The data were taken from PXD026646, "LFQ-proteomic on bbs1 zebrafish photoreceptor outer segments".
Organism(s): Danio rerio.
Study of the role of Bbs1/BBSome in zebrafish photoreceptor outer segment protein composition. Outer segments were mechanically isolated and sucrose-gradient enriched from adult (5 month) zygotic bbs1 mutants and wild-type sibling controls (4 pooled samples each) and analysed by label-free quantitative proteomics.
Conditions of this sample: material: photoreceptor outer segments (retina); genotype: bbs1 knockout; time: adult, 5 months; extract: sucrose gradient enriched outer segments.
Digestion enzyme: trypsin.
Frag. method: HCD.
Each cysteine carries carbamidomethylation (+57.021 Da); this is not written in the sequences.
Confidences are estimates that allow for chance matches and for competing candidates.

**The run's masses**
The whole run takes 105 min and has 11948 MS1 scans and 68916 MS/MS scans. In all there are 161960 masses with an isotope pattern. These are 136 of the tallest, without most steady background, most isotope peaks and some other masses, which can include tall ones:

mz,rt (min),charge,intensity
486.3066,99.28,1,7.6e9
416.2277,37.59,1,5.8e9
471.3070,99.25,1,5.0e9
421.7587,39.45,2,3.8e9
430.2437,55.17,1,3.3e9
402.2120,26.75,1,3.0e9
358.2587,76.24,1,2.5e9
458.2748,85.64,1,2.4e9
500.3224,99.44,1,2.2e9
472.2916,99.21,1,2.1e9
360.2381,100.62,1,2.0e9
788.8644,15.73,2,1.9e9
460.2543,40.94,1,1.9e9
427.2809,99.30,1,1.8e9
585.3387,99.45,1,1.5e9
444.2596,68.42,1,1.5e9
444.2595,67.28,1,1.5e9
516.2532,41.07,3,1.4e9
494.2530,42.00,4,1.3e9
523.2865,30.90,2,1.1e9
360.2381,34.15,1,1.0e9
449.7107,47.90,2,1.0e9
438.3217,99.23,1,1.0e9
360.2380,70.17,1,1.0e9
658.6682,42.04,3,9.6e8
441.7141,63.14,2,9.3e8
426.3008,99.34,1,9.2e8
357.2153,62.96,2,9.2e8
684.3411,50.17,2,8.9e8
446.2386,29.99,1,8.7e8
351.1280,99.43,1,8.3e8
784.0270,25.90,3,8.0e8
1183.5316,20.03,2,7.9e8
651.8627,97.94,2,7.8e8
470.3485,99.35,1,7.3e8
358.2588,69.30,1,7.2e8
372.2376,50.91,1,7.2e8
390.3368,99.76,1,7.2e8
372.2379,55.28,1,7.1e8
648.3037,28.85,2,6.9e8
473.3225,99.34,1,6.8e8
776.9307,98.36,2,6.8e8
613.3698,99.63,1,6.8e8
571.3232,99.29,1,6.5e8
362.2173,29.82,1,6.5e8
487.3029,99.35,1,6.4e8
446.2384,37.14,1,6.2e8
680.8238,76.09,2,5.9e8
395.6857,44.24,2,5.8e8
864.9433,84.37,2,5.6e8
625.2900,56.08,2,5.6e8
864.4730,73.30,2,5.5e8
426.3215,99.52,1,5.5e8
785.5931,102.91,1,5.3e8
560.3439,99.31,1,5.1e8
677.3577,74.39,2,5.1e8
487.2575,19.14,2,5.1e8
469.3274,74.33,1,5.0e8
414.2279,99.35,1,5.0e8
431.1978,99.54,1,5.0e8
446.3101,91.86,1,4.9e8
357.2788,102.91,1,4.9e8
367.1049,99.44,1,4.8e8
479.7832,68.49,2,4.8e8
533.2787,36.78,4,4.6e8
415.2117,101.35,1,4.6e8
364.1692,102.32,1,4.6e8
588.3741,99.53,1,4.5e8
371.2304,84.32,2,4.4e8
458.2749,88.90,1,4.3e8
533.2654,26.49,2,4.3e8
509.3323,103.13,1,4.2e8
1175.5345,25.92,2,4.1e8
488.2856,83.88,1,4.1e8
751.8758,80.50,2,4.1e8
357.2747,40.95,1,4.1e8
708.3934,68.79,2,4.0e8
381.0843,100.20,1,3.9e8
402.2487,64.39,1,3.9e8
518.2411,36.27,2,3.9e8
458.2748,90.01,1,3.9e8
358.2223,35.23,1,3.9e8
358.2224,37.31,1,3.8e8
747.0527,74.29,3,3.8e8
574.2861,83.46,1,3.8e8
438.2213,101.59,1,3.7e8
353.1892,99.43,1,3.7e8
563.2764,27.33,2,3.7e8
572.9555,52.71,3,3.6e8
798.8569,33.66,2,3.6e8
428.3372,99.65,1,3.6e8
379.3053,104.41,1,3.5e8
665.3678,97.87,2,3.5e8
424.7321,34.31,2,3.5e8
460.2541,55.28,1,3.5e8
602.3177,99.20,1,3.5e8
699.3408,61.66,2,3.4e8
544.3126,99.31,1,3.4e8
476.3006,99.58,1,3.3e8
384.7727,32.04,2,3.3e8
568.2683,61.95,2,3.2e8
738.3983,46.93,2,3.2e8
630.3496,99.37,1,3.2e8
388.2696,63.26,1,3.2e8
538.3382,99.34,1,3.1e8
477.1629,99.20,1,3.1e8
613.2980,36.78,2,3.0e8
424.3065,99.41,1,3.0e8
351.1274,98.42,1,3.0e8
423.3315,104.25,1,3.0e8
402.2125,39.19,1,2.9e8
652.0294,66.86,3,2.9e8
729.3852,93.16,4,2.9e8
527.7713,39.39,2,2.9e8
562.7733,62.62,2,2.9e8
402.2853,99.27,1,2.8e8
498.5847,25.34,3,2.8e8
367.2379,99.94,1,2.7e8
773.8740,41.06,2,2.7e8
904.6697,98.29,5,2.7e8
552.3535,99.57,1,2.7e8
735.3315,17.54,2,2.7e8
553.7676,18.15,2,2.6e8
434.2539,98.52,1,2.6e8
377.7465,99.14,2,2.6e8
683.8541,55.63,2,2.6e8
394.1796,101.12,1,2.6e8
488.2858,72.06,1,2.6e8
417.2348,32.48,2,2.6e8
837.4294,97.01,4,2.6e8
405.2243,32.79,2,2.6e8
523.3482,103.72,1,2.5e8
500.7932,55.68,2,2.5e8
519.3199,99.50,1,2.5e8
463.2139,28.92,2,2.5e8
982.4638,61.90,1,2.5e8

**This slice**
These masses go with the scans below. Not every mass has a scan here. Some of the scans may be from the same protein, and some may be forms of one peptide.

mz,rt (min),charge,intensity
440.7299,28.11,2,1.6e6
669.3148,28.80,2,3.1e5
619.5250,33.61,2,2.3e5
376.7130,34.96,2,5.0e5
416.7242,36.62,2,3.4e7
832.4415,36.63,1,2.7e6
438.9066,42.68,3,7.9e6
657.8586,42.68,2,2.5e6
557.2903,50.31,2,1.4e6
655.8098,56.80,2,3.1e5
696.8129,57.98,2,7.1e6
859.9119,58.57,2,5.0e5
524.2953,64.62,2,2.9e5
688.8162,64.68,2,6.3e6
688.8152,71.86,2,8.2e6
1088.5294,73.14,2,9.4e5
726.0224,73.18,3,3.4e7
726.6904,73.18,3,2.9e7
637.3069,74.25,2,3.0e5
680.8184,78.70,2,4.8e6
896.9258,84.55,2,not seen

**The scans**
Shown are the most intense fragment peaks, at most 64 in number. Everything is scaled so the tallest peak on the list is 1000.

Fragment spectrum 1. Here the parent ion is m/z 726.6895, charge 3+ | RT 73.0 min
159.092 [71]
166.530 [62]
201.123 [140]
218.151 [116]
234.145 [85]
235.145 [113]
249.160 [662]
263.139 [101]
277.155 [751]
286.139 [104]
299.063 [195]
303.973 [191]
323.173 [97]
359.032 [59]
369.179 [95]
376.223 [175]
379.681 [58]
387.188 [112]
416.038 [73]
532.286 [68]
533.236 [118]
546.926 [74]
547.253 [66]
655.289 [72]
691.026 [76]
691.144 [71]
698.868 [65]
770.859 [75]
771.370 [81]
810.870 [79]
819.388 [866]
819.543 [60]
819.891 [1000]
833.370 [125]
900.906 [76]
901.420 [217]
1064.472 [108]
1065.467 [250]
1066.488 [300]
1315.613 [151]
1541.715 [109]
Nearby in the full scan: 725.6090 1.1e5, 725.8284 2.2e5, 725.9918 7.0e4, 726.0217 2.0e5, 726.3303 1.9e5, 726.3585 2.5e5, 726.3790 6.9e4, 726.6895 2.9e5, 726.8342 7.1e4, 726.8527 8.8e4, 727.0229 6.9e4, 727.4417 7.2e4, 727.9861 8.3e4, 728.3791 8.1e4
Peak assignments: y2+ = 218.151 | y4+ = 532.286 | y7+ = 833.370 | y11+ = 1315.613 | y13++ = 770.859 | y14++ = 819.388 | y15++ = 900.906 | b2+ = 277.155 | b3+ = 376.223 | y2-NH3+ = 201.123 | y6-H2O++ = 379.681 | y9-NH3+ = 1064.472 | y14-NH3++ = 810.870 | a2+ = 249.160 | int YV-CO = 235.145 | int YV = 263.139 | int PPQ = 323.173 | imm W = 159.092 | y14++ iso1 = 819.891 | y9-NH3+ iso1 = 1065.467
Possible sequences:
  LYVYPPQPHTFGDEWQAK at M+2 [fairly confident, 90%]

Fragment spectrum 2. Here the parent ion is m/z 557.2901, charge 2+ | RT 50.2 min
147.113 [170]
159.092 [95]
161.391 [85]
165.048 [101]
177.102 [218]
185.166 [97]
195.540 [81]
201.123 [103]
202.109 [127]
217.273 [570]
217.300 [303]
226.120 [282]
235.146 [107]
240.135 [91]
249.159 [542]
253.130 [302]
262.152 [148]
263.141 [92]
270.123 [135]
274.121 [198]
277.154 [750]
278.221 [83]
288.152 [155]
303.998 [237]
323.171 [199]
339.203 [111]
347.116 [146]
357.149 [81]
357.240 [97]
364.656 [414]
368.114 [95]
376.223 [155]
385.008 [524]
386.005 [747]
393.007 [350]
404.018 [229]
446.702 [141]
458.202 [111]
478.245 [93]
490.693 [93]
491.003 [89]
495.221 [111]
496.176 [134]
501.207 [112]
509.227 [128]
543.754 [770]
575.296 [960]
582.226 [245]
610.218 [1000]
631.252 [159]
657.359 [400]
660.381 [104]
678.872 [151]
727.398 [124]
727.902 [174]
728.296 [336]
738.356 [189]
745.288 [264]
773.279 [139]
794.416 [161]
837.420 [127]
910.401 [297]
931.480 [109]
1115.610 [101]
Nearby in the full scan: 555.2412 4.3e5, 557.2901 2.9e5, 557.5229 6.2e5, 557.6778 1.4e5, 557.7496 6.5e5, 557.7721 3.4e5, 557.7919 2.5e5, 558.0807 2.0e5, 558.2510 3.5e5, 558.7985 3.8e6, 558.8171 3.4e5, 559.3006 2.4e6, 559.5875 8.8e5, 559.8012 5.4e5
Peak assignments: y2+ = 253.130 | y4+ = 478.245 | y5+ = 575.296 | y5++ = 288.152 | y6+ = 738.356 | y7+ = 837.420 | b2+ = 277.154 | b3+ = 376.223 | a2+ = 249.159 | int PPQ = 323.171
Possible sequences:
  LYVYPPQPH [confident, 98%]

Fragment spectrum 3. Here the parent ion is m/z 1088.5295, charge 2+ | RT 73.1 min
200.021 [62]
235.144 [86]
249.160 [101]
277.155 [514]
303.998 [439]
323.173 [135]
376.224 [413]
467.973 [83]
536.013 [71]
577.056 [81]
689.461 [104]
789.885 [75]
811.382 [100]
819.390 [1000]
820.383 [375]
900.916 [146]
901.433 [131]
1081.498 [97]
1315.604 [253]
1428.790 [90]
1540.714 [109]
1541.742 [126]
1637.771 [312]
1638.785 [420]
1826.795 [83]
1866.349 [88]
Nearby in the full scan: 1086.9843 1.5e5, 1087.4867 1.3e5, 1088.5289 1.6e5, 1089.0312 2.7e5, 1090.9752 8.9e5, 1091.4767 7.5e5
Against scan 2, this peptide measures about 1062.48 Da heavier. Recurring here: that scan's b2+ and b3+. Moved by the same mass, divided by the ion's charge: scan 2's y2+ to 1315.604 (y11+ here), y4+ to 1540.714 (y13+ here), y5+ to 1637.771 (y14+ here), y5++ to 819.390 (y14++ here).
Peak assignments: y9+ = 1081.498 | y11+ = 1315.604 | y13+ = 1540.714 | y14+ = 1637.771 | y14++ = 819.390 | y15++ = 900.916 | b2+ = 277.155 | b3+ = 376.224 | a2+ = 249.160 | int PPQ = 323.173 | y14+ iso1 = 1638.785
Possible sequences:
  LYVYPPQPHTFGDEWQAK [fairly confident, 90%]

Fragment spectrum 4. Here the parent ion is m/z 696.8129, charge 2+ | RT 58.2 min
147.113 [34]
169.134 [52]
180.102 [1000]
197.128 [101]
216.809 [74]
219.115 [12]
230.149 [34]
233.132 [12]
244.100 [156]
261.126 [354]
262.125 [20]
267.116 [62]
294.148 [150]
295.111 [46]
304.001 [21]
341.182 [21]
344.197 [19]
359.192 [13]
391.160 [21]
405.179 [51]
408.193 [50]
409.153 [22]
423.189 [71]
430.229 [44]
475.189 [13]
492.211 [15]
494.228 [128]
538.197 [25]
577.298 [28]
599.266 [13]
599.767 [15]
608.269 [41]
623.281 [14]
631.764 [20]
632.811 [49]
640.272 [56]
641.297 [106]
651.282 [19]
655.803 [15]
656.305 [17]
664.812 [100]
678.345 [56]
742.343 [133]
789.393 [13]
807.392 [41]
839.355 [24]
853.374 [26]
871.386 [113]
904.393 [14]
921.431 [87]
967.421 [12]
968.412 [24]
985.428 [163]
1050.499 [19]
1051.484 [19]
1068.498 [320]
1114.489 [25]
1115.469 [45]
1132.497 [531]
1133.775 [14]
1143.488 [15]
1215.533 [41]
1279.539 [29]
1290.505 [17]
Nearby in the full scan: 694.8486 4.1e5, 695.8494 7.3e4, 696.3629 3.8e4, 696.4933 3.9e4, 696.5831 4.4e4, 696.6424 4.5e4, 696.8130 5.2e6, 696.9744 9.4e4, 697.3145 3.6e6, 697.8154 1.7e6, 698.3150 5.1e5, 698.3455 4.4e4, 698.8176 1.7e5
Peak assignments: y1+ = 147.113 | y2+ = 294.148 | y3+ = 423.189 | y4+ = 494.228 | y5+ = 641.297 | y6+ = 742.343 | y7+ = 871.386 | y8+ = 985.428 | y9+ = 1132.497 | y10+ = 1279.539 | y10++ = 640.272 | b2+ = 261.126 | b3+ = 408.193 | b5+ = 651.282 | y2-CH4SO+ = 230.149 | y3-CH4SO+ = 359.192 | y3-H2O+ = 405.179 | y4-CH4SO+ = 430.229 | y5-CH4SO+ = 577.298 | y5-H2O+ = 623.281 | y6-CH4SO+ = 678.345 | y7-CH4SO+ = 807.392 | y7-H2O+ = 853.374 | y8-CH4SO+ = 921.431 | y8-H2O+ = 967.421 | y8-NH3+ = 968.412 | y9-CH4SO+ = 1068.498 | y9-H2O+ = 1114.489 | y9-NH3+ = 1115.469 | y10-CH4SO+ = 1215.533 | y10-CH4SO++ = 608.269 | b2-CH4SO+ = 197.128 | b3-CH4SO+ = 344.197 | a2+ = 233.132 | p-CH4SO++ = 664.812 | int FA = 219.115 | int M(+15.99)F-CO = 267.116 | int M(+15.99)F = 295.111 | int FNE = 391.160 | int M(+15.99)FN = 409.153 | int FNET = 492.211 | int M(+15.99)FNE = 538.197
Possible sequences:
  IM(+15.99)FNETFAEM(+15.99)K [confident, 99%]

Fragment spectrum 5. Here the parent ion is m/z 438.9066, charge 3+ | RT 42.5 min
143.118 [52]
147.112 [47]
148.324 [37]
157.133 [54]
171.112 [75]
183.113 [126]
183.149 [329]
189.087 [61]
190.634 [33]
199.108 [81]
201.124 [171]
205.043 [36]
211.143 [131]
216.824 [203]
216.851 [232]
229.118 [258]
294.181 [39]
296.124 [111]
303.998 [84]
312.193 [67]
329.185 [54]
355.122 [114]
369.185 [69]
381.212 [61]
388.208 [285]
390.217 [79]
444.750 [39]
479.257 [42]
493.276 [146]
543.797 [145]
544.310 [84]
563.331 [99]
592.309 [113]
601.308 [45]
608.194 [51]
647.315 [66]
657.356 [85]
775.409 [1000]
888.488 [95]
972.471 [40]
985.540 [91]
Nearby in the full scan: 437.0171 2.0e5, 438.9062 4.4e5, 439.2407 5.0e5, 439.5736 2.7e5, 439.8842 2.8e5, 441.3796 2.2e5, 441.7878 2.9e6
Peak assignments: y1+ = 147.112 | y4+ = 563.331 | y6+ = 775.409 | y6++ = 388.208 | y7+ = 888.488 | y7++ = 444.750 | y8+ = 985.540 | y8++ = 493.276 | y8+++ = 329.185 | y9++ = 543.797 | y10++ = 601.308 | b2+ = 229.118 | y10-H2O++ = 592.309 | a2+ = 201.124 | int TP-CO = 171.112 | int PL-CO = 183.149 | int TP = 199.108 | int PL = 211.143 | int TPL-H2O = 294.181 | int TPL = 312.193 | int PDR = 369.185
Possible sequences:
  LDTPLPDRPYK [confident, 99%]

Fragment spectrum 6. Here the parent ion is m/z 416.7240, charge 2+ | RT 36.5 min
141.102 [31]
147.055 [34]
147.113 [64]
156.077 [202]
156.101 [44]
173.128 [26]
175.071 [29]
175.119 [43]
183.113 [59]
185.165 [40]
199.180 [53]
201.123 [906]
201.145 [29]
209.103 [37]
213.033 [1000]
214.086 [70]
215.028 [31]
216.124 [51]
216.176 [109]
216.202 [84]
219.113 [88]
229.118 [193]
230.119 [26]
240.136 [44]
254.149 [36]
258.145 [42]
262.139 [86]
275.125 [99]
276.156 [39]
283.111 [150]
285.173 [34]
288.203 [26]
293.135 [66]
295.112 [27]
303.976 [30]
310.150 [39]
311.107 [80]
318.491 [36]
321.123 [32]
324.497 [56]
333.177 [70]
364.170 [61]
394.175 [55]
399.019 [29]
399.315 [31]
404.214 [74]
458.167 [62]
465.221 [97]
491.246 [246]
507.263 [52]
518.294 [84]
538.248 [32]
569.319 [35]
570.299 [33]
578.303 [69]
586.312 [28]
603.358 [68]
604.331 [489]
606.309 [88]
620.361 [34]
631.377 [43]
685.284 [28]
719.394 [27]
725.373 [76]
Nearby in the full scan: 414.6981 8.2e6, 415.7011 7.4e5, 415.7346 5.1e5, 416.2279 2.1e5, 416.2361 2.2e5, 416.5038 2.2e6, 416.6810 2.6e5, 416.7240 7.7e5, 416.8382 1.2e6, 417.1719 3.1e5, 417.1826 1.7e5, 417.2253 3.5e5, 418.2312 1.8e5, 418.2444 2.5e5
Peak assignments: y1+ = 147.113 | y2+ = 262.139 | y3+ = 333.177 | y4+ = 404.214 | y5+ = 491.246 | y6+ = 604.331 | b2+ = 229.118 | a2+ = 201.123
Possible sequences:
  DILSAADK [fairly confident, 95%]

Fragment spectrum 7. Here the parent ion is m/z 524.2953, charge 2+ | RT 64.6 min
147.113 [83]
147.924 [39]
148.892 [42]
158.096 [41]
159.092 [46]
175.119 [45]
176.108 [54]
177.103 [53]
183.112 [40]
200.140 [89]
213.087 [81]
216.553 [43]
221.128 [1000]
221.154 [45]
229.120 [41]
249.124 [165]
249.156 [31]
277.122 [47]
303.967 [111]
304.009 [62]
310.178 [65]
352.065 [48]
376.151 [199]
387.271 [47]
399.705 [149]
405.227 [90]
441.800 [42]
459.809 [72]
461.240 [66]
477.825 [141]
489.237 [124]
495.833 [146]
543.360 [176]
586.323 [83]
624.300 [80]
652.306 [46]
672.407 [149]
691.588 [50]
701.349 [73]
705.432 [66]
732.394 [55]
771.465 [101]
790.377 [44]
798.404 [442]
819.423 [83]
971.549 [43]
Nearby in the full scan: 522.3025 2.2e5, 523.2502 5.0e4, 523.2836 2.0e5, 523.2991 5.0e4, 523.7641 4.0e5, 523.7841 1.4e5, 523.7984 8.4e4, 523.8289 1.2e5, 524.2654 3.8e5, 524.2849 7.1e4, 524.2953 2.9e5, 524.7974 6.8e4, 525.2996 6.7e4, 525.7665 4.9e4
Peak assignments: y1+ = 175.119 | y3+ = 387.271 | y5+ = 543.360 | y6+ = 672.407 | y7+ = 771.465 | b2+ = 277.122 | a2+ = 249.124
Possible sequences:
  EFVEGVLVR [confident, 99%]

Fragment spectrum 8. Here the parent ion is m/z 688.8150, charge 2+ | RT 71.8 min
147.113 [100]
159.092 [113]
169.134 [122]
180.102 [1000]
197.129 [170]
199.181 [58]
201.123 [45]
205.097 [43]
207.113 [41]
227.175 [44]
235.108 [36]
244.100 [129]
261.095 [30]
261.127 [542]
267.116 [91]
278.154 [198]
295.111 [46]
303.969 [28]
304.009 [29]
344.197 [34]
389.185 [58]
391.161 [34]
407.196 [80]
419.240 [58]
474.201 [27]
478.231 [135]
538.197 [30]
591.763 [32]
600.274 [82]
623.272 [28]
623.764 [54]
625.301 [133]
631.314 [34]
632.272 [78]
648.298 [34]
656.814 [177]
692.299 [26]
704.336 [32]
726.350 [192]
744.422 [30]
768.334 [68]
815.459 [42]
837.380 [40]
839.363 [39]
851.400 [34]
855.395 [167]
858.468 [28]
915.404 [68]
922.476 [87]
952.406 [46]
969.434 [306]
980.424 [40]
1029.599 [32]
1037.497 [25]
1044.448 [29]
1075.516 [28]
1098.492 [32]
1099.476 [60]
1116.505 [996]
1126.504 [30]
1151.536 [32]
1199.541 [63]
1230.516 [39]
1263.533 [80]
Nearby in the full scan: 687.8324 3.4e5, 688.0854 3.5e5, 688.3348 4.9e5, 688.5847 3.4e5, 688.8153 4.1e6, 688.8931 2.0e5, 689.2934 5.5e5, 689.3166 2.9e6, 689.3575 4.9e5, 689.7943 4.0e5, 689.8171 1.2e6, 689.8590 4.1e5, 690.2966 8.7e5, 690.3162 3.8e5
Compared with scan 4, the neutral mass is about 16.00 Da lighter. Recurring here: scan 4's b2+ and y1+. Shifted by that mass: scan 4's y2+ to 278.154, y3+ to 407.196, y4+ to 478.231, y5+ to 625.301, y6+ to 726.350.
Peak assignments: y1+ = 147.113 | y2+ = 278.154 | y3+ = 407.196 | y4+ = 478.231 | y5+ = 625.301 | y6+ = 726.350 | y7+ = 855.395 | y8+ = 969.434 | y9+ = 1116.505 | y10+ = 1263.533 | y10++ = 632.272 | b2+ = 261.127 | b9+ = 1099.476 | b10+ = 1230.516 | y3-H2O+ = 389.185 | y7-H2O+ = 837.380 | y9-H2O+ = 1098.492 | y10-CH4SO+ = 1199.541 | y10-CH4SO++ = 600.274 | y10-H2O++ = 623.272 | y10-NH3++ = 623.764 | b2-CH4SO+ = 197.129 | b3-CH4SO+ = 344.197 | p-CH4SO++ = 656.814 | int M(+15.99)F-CO = 267.116 | int M(+15.99)F = 295.111 | int FNE = 391.161 | int M(+15.99)FNE = 538.197
Possible sequences:
  IM(+15.99)FNETFAEMK [confident, 99%]
Another precursor seems to contribute: FGEEFSM(+15.99)DPFR, charge 2, m/z 689.29; its peaks: b2+ = 205.097 | y3+ = 419.240 | y6+ = 768.334 | y7+ = 915.404 | y8+ = 1044.448

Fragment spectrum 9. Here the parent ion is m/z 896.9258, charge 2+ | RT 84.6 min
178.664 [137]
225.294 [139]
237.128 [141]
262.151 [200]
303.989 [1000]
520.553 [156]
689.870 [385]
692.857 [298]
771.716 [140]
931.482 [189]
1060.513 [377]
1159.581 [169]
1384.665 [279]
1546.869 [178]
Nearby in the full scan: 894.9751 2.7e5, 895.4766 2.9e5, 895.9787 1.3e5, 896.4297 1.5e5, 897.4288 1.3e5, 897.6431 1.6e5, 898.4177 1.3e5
Peak assignments: y2+ = 262.151 | y9+ = 931.482 | y10+ = 1060.513 | y11+ = 1159.581 | y14++ = 692.857
Possible sequences:
  YEDPGAVEGLAEALDSR at M+1 [fairly confident, 90%]

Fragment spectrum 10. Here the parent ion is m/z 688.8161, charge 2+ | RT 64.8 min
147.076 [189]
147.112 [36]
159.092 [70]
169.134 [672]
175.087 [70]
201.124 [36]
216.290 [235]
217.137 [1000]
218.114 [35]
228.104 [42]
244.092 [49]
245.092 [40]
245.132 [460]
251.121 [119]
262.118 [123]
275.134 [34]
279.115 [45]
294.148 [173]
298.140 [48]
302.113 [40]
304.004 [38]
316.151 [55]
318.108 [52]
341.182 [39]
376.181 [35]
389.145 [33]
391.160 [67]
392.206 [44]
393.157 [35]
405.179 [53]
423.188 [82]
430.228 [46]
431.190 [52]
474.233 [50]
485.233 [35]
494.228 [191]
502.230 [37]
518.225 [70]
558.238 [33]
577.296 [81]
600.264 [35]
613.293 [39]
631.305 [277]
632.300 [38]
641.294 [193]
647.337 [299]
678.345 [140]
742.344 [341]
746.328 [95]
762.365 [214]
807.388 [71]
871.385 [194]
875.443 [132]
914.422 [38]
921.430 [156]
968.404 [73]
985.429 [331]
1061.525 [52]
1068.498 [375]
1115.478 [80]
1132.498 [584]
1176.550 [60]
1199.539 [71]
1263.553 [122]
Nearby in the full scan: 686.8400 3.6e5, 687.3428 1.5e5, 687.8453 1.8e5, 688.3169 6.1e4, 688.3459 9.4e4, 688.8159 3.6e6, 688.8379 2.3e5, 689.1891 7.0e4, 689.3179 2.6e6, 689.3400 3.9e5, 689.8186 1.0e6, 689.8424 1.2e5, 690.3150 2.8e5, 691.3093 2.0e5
Compared with scan 4, the neutral mass is about 15.99 Da lighter. Shared peaks include scan 4's y2+, y3+, y4+, y5+, y6+, y7+, y8+ and y9+. Shifted by that mass: scan 4's b2+ to 245.132.
Peak assignments: y1+ = 147.112 | y2+ = 294.148 | y3+ = 423.188 | y4+ = 494.228 | y5+ = 641.294 | y6+ = 742.344 | y7+ = 871.385 | y8+ = 985.429 | y9+ = 1132.498 | b2+ = 245.132 | y3-H2O+ = 405.179 | y4-CH4SO+ = 430.228 | y5-CH4SO+ = 577.296 | y6-CH4SO+ = 678.345 | y7-CH4SO+ = 807.388 | y8-CH4SO+ = 921.430 | y8-NH3+ = 968.404 | y9-CH4SO+ = 1068.498 | y9-NH3+ = 1115.478 | y9-NH3++ = 558.238 | y10-CH4SO+ = 1199.539 | a2+ = 217.137 | int NE = 244.092 | int MF-CO = 251.121 | int FN = 262.118 | int MF = 279.115 | int FNE = 391.160 | int MFN = 393.157
Possible sequences:
  IMFNETFAEM(+15.99)K [confident, 99%]

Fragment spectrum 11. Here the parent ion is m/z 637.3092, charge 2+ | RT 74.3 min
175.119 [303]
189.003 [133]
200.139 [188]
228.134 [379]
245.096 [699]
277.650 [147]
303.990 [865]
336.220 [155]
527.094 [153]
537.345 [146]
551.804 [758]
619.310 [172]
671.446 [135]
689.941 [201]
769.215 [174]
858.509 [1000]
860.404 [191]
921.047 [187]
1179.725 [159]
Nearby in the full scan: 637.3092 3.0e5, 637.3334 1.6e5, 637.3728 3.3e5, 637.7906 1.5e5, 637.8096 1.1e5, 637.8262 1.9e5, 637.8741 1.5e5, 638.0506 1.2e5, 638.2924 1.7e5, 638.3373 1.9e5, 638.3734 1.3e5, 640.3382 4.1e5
Peak assignments: no ion series assigned
Possible sequences: no reliable match

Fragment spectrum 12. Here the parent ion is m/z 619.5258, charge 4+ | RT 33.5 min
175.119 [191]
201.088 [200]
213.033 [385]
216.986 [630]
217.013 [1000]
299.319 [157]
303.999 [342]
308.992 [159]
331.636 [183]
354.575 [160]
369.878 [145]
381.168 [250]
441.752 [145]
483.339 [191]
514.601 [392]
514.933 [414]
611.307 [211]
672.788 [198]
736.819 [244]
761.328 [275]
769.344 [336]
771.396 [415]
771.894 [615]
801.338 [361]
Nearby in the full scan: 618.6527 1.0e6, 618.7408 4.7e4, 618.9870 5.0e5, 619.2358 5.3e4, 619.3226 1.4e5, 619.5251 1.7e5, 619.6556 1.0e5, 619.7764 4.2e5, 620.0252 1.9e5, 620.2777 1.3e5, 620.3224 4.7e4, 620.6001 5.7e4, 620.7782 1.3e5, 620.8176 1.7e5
Peak assignments: y1+ = 175.119 | y11++ = 672.788 | y12++ = 736.819 | y13++ = 801.338 | b7++ = 331.636 | b8+ = 761.328 | b8++ = 381.168 | y13-CH4SO++ = 769.344
Possible sequences:
  ASHGHGDVIEQADMSRPM(+15.99)YSDR [tentative, 50%]
  ASHGHGDVIEQADM(+15.99)SRPMYSDR [doubtful, 35%]
These differ only in where the modification sits.

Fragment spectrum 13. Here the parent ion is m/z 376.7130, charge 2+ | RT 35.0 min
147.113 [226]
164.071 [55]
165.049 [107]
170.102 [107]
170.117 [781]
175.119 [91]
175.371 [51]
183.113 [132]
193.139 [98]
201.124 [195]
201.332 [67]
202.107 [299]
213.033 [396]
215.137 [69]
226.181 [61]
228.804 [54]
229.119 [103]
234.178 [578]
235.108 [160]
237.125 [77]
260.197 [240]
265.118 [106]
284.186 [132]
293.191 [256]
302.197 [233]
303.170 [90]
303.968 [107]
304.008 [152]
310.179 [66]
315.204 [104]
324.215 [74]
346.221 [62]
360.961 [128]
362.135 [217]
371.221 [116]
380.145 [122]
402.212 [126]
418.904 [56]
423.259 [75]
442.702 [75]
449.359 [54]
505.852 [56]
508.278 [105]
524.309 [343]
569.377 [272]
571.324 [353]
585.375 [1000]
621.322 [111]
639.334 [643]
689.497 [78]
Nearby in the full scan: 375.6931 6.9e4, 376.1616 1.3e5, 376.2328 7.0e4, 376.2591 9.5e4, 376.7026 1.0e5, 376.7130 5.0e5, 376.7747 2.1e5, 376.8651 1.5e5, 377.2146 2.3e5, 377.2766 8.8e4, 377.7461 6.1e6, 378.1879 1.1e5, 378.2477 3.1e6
Peak assignments: y6+ = 639.334 | b2+ = 215.137 | b6+ = 621.322
Possible sequences:
  ITGTTFI [tentative, 45%]
  something else [tentative, 55%]

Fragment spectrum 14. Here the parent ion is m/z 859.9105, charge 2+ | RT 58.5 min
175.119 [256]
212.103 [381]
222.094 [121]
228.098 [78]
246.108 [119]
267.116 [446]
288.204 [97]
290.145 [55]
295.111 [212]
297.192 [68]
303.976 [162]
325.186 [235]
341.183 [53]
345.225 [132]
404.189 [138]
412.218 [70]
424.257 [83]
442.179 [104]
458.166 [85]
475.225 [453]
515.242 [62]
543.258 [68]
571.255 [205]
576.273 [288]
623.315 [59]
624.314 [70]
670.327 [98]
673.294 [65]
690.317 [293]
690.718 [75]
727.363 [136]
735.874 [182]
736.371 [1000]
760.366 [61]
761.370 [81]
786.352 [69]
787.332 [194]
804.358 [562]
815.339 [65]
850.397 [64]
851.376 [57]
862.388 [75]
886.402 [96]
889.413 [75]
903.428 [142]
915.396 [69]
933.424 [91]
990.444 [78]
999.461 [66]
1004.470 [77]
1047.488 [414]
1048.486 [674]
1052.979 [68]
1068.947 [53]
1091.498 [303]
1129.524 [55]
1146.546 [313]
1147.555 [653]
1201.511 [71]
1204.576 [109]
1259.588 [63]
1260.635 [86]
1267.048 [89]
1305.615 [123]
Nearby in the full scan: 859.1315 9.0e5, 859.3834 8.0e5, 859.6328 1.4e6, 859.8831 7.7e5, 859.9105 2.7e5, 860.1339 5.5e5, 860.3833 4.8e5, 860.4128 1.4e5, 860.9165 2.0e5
Peak assignments: y1+ = 175.119 | y2+ = 288.204 | y7+ = 862.388 | y8+ = 933.424 | y9+ = 1004.470 | y10+ = 1091.498 | y11+ = 1204.576 | y12+ = 1305.615 | b5+ = 515.242
Possible sequences:
  DLGQTISAANDTEDLR [fairly confident, 90%]

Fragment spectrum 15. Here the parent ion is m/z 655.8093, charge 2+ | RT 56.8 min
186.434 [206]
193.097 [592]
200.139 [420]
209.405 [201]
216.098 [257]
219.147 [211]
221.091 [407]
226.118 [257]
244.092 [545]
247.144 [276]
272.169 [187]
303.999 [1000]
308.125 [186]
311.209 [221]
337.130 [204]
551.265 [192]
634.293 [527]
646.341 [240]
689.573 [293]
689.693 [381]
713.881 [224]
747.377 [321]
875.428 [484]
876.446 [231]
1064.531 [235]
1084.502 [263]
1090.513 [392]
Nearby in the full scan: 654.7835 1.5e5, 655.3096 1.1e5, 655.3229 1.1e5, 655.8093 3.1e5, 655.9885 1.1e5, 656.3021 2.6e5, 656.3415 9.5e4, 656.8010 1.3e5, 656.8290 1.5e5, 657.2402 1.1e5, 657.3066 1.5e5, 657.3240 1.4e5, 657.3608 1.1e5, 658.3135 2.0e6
Peak assignments: y5+ = 634.293 | y6+ = 747.377 | y7+ = 875.428 | y9+ = 1090.513 | b2+ = 221.091 | b3+ = 308.125 | a2+ = 193.097
Possible sequences:
  GYSQQLSDWAR [confident, 99%]

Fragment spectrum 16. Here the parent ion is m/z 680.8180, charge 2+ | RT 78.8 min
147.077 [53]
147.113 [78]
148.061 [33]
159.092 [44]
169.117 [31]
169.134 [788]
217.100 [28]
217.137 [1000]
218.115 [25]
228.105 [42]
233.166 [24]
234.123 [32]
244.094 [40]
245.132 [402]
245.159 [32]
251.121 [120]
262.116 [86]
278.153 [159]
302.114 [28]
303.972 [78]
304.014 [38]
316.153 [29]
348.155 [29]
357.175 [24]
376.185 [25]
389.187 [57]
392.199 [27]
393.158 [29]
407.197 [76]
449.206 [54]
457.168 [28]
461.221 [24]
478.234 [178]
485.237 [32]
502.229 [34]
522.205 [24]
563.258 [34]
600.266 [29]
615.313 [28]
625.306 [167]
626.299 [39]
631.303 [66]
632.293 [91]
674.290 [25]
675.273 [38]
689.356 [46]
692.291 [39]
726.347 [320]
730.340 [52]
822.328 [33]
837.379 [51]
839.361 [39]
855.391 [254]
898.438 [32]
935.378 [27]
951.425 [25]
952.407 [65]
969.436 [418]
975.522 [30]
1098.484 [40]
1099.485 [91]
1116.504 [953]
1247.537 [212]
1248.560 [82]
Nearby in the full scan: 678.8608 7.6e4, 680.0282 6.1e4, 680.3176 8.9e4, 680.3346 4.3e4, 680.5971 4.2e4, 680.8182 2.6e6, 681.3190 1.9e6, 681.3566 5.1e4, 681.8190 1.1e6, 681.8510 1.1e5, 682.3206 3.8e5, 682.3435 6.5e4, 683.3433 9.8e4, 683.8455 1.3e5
Compared with scan 8, this peptide measures about 15.99 Da lighter. Recurring here: that scan's y2+, y3+, y4+, y5+, y6+, y7+, y8+ and y9+. Moved by the same mass: scan 8's b2+ to 245.132, y10+ to 1247.537.
Peak assignments: y1+ = 147.113 | y2+ = 278.153 | y3+ = 407.197 | y4+ = 478.234 | y5+ = 625.306 | y6+ = 726.347 | y7+ = 855.391 | y8+ = 969.436 | y9+ = 1116.504 | y10+ = 1247.537 | b2+ = 245.132 | b3+ = 392.199 | y3-H2O+ = 389.187 | y7-H2O+ = 837.379 | y8-H2O+ = 951.425 | y8-NH3+ = 952.407 | y9-H2O+ = 1098.484 | y9-NH3+ = 1099.485 | a2+ = 217.137 | int FN-CO = 234.123 | int NE = 244.094 | int FN = 262.116 | int FAE = 348.155 | int MFN = 393.158 | int ETFA = 449.206 | int MFNE = 522.205
Possible sequences:
  IMFNETFAEMK [confident, 99%]

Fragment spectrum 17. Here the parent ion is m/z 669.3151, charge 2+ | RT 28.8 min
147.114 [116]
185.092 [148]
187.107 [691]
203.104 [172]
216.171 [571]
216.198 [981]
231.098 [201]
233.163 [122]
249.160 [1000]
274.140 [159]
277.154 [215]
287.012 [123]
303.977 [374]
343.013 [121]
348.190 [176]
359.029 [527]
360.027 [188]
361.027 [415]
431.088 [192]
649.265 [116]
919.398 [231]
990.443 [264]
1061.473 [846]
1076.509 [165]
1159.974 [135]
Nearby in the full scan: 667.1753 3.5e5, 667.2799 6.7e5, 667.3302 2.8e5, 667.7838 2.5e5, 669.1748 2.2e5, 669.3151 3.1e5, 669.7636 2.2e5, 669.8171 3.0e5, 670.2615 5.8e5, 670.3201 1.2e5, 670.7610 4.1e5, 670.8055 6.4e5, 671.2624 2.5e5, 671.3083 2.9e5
Peak assignments: y1+ = 147.114 | y5+ = 649.265 | y8+ = 919.398 | y9+ = 990.443 | y10+ = 1061.473 | b2+ = 277.154 | b3+ = 348.190 | a2+ = 249.160
Possible sequences:
  YIAANGVDEEEK [fairly confident, 90%]

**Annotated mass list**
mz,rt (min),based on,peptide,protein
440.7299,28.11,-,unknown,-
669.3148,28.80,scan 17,YIAANGVDEEEK,pacsin3
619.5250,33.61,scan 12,ASHGHGDVIEQADMSRPM(+15.99)YSDR (site uncertain),cox4i2
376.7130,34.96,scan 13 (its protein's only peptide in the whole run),ITGTTFI (only a guess),"Uncharacterized protein isoform X2 (A0AC58HRZ3), if the peptide is right (rests on one peptide)"
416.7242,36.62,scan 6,DILSAADK,cox4i2
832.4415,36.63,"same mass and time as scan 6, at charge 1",DILSAADK,cox4i2
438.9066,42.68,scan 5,LDTPLPDRPYK,cox4i2
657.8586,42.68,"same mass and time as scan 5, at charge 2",LDTPLPDRPYK,cox4i2
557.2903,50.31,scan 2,LYVYPPQPH,cox4i2
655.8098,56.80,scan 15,GYSQQLSDWAR,pacsin3
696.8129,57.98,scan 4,IM(+15.99)FNETFAEM(+15.99)K,cox4i2
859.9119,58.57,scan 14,DLGQTISAANDTEDLR,pacsin3
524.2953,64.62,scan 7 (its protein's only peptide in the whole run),EFVEGVLVR,Target of Myb1 membrane trafficking protein-like isoform X1 (A0AC58JSU0) (rests on one peptide)
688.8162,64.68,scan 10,IMFNETFAEM(+15.99)K,cox4i2
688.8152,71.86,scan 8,IM(+15.99)FNETFAEMK,cox4i2
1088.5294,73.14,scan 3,LYVYPPQPHTFGDEWQAK,cox4i2
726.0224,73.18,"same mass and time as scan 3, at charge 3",LYVYPPQPHTFGDEWQAK,cox4i2
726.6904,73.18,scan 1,LYVYPPQPHTFGDEWQAK at M+2,cox4i2
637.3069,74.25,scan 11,unknown,-
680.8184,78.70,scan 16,IMFNETFAEMK,cox4i2
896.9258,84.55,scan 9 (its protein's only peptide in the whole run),YEDPGAVEGLAEALDSR at M+1,Target of Myb1 membrane trafficking protein-like isoform X1 (A0AC58JSU0) (rests on one peptide)

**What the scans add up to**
- Scans 1, 2, 3, 4, 5, 6, 8, 10, 12 and 16: 6 peptides of Cytochrome c oxidase subunit 4 (cox4i2, Q6PBL1). These scans cover residues 29-69, 93-103 and 132-149 of its 177 residues.
- Scans 7 and 9: 2 peptides of Target of Myb1 membrane trafficking protein-like isoform X1 (LOC141386149, A0AC58JSU0). These scans cover residues 94-102 and 379-395 of its 498 residues.
- Scans 14, 15 and 17: 3 peptides of Protein kinase C and casein kinase substrate in neurons protein 3 isoform X1 (pacsin3, A0AC58FY42). These scans cover residues 52-62, 267-282 and 362-373 of its 435 residues.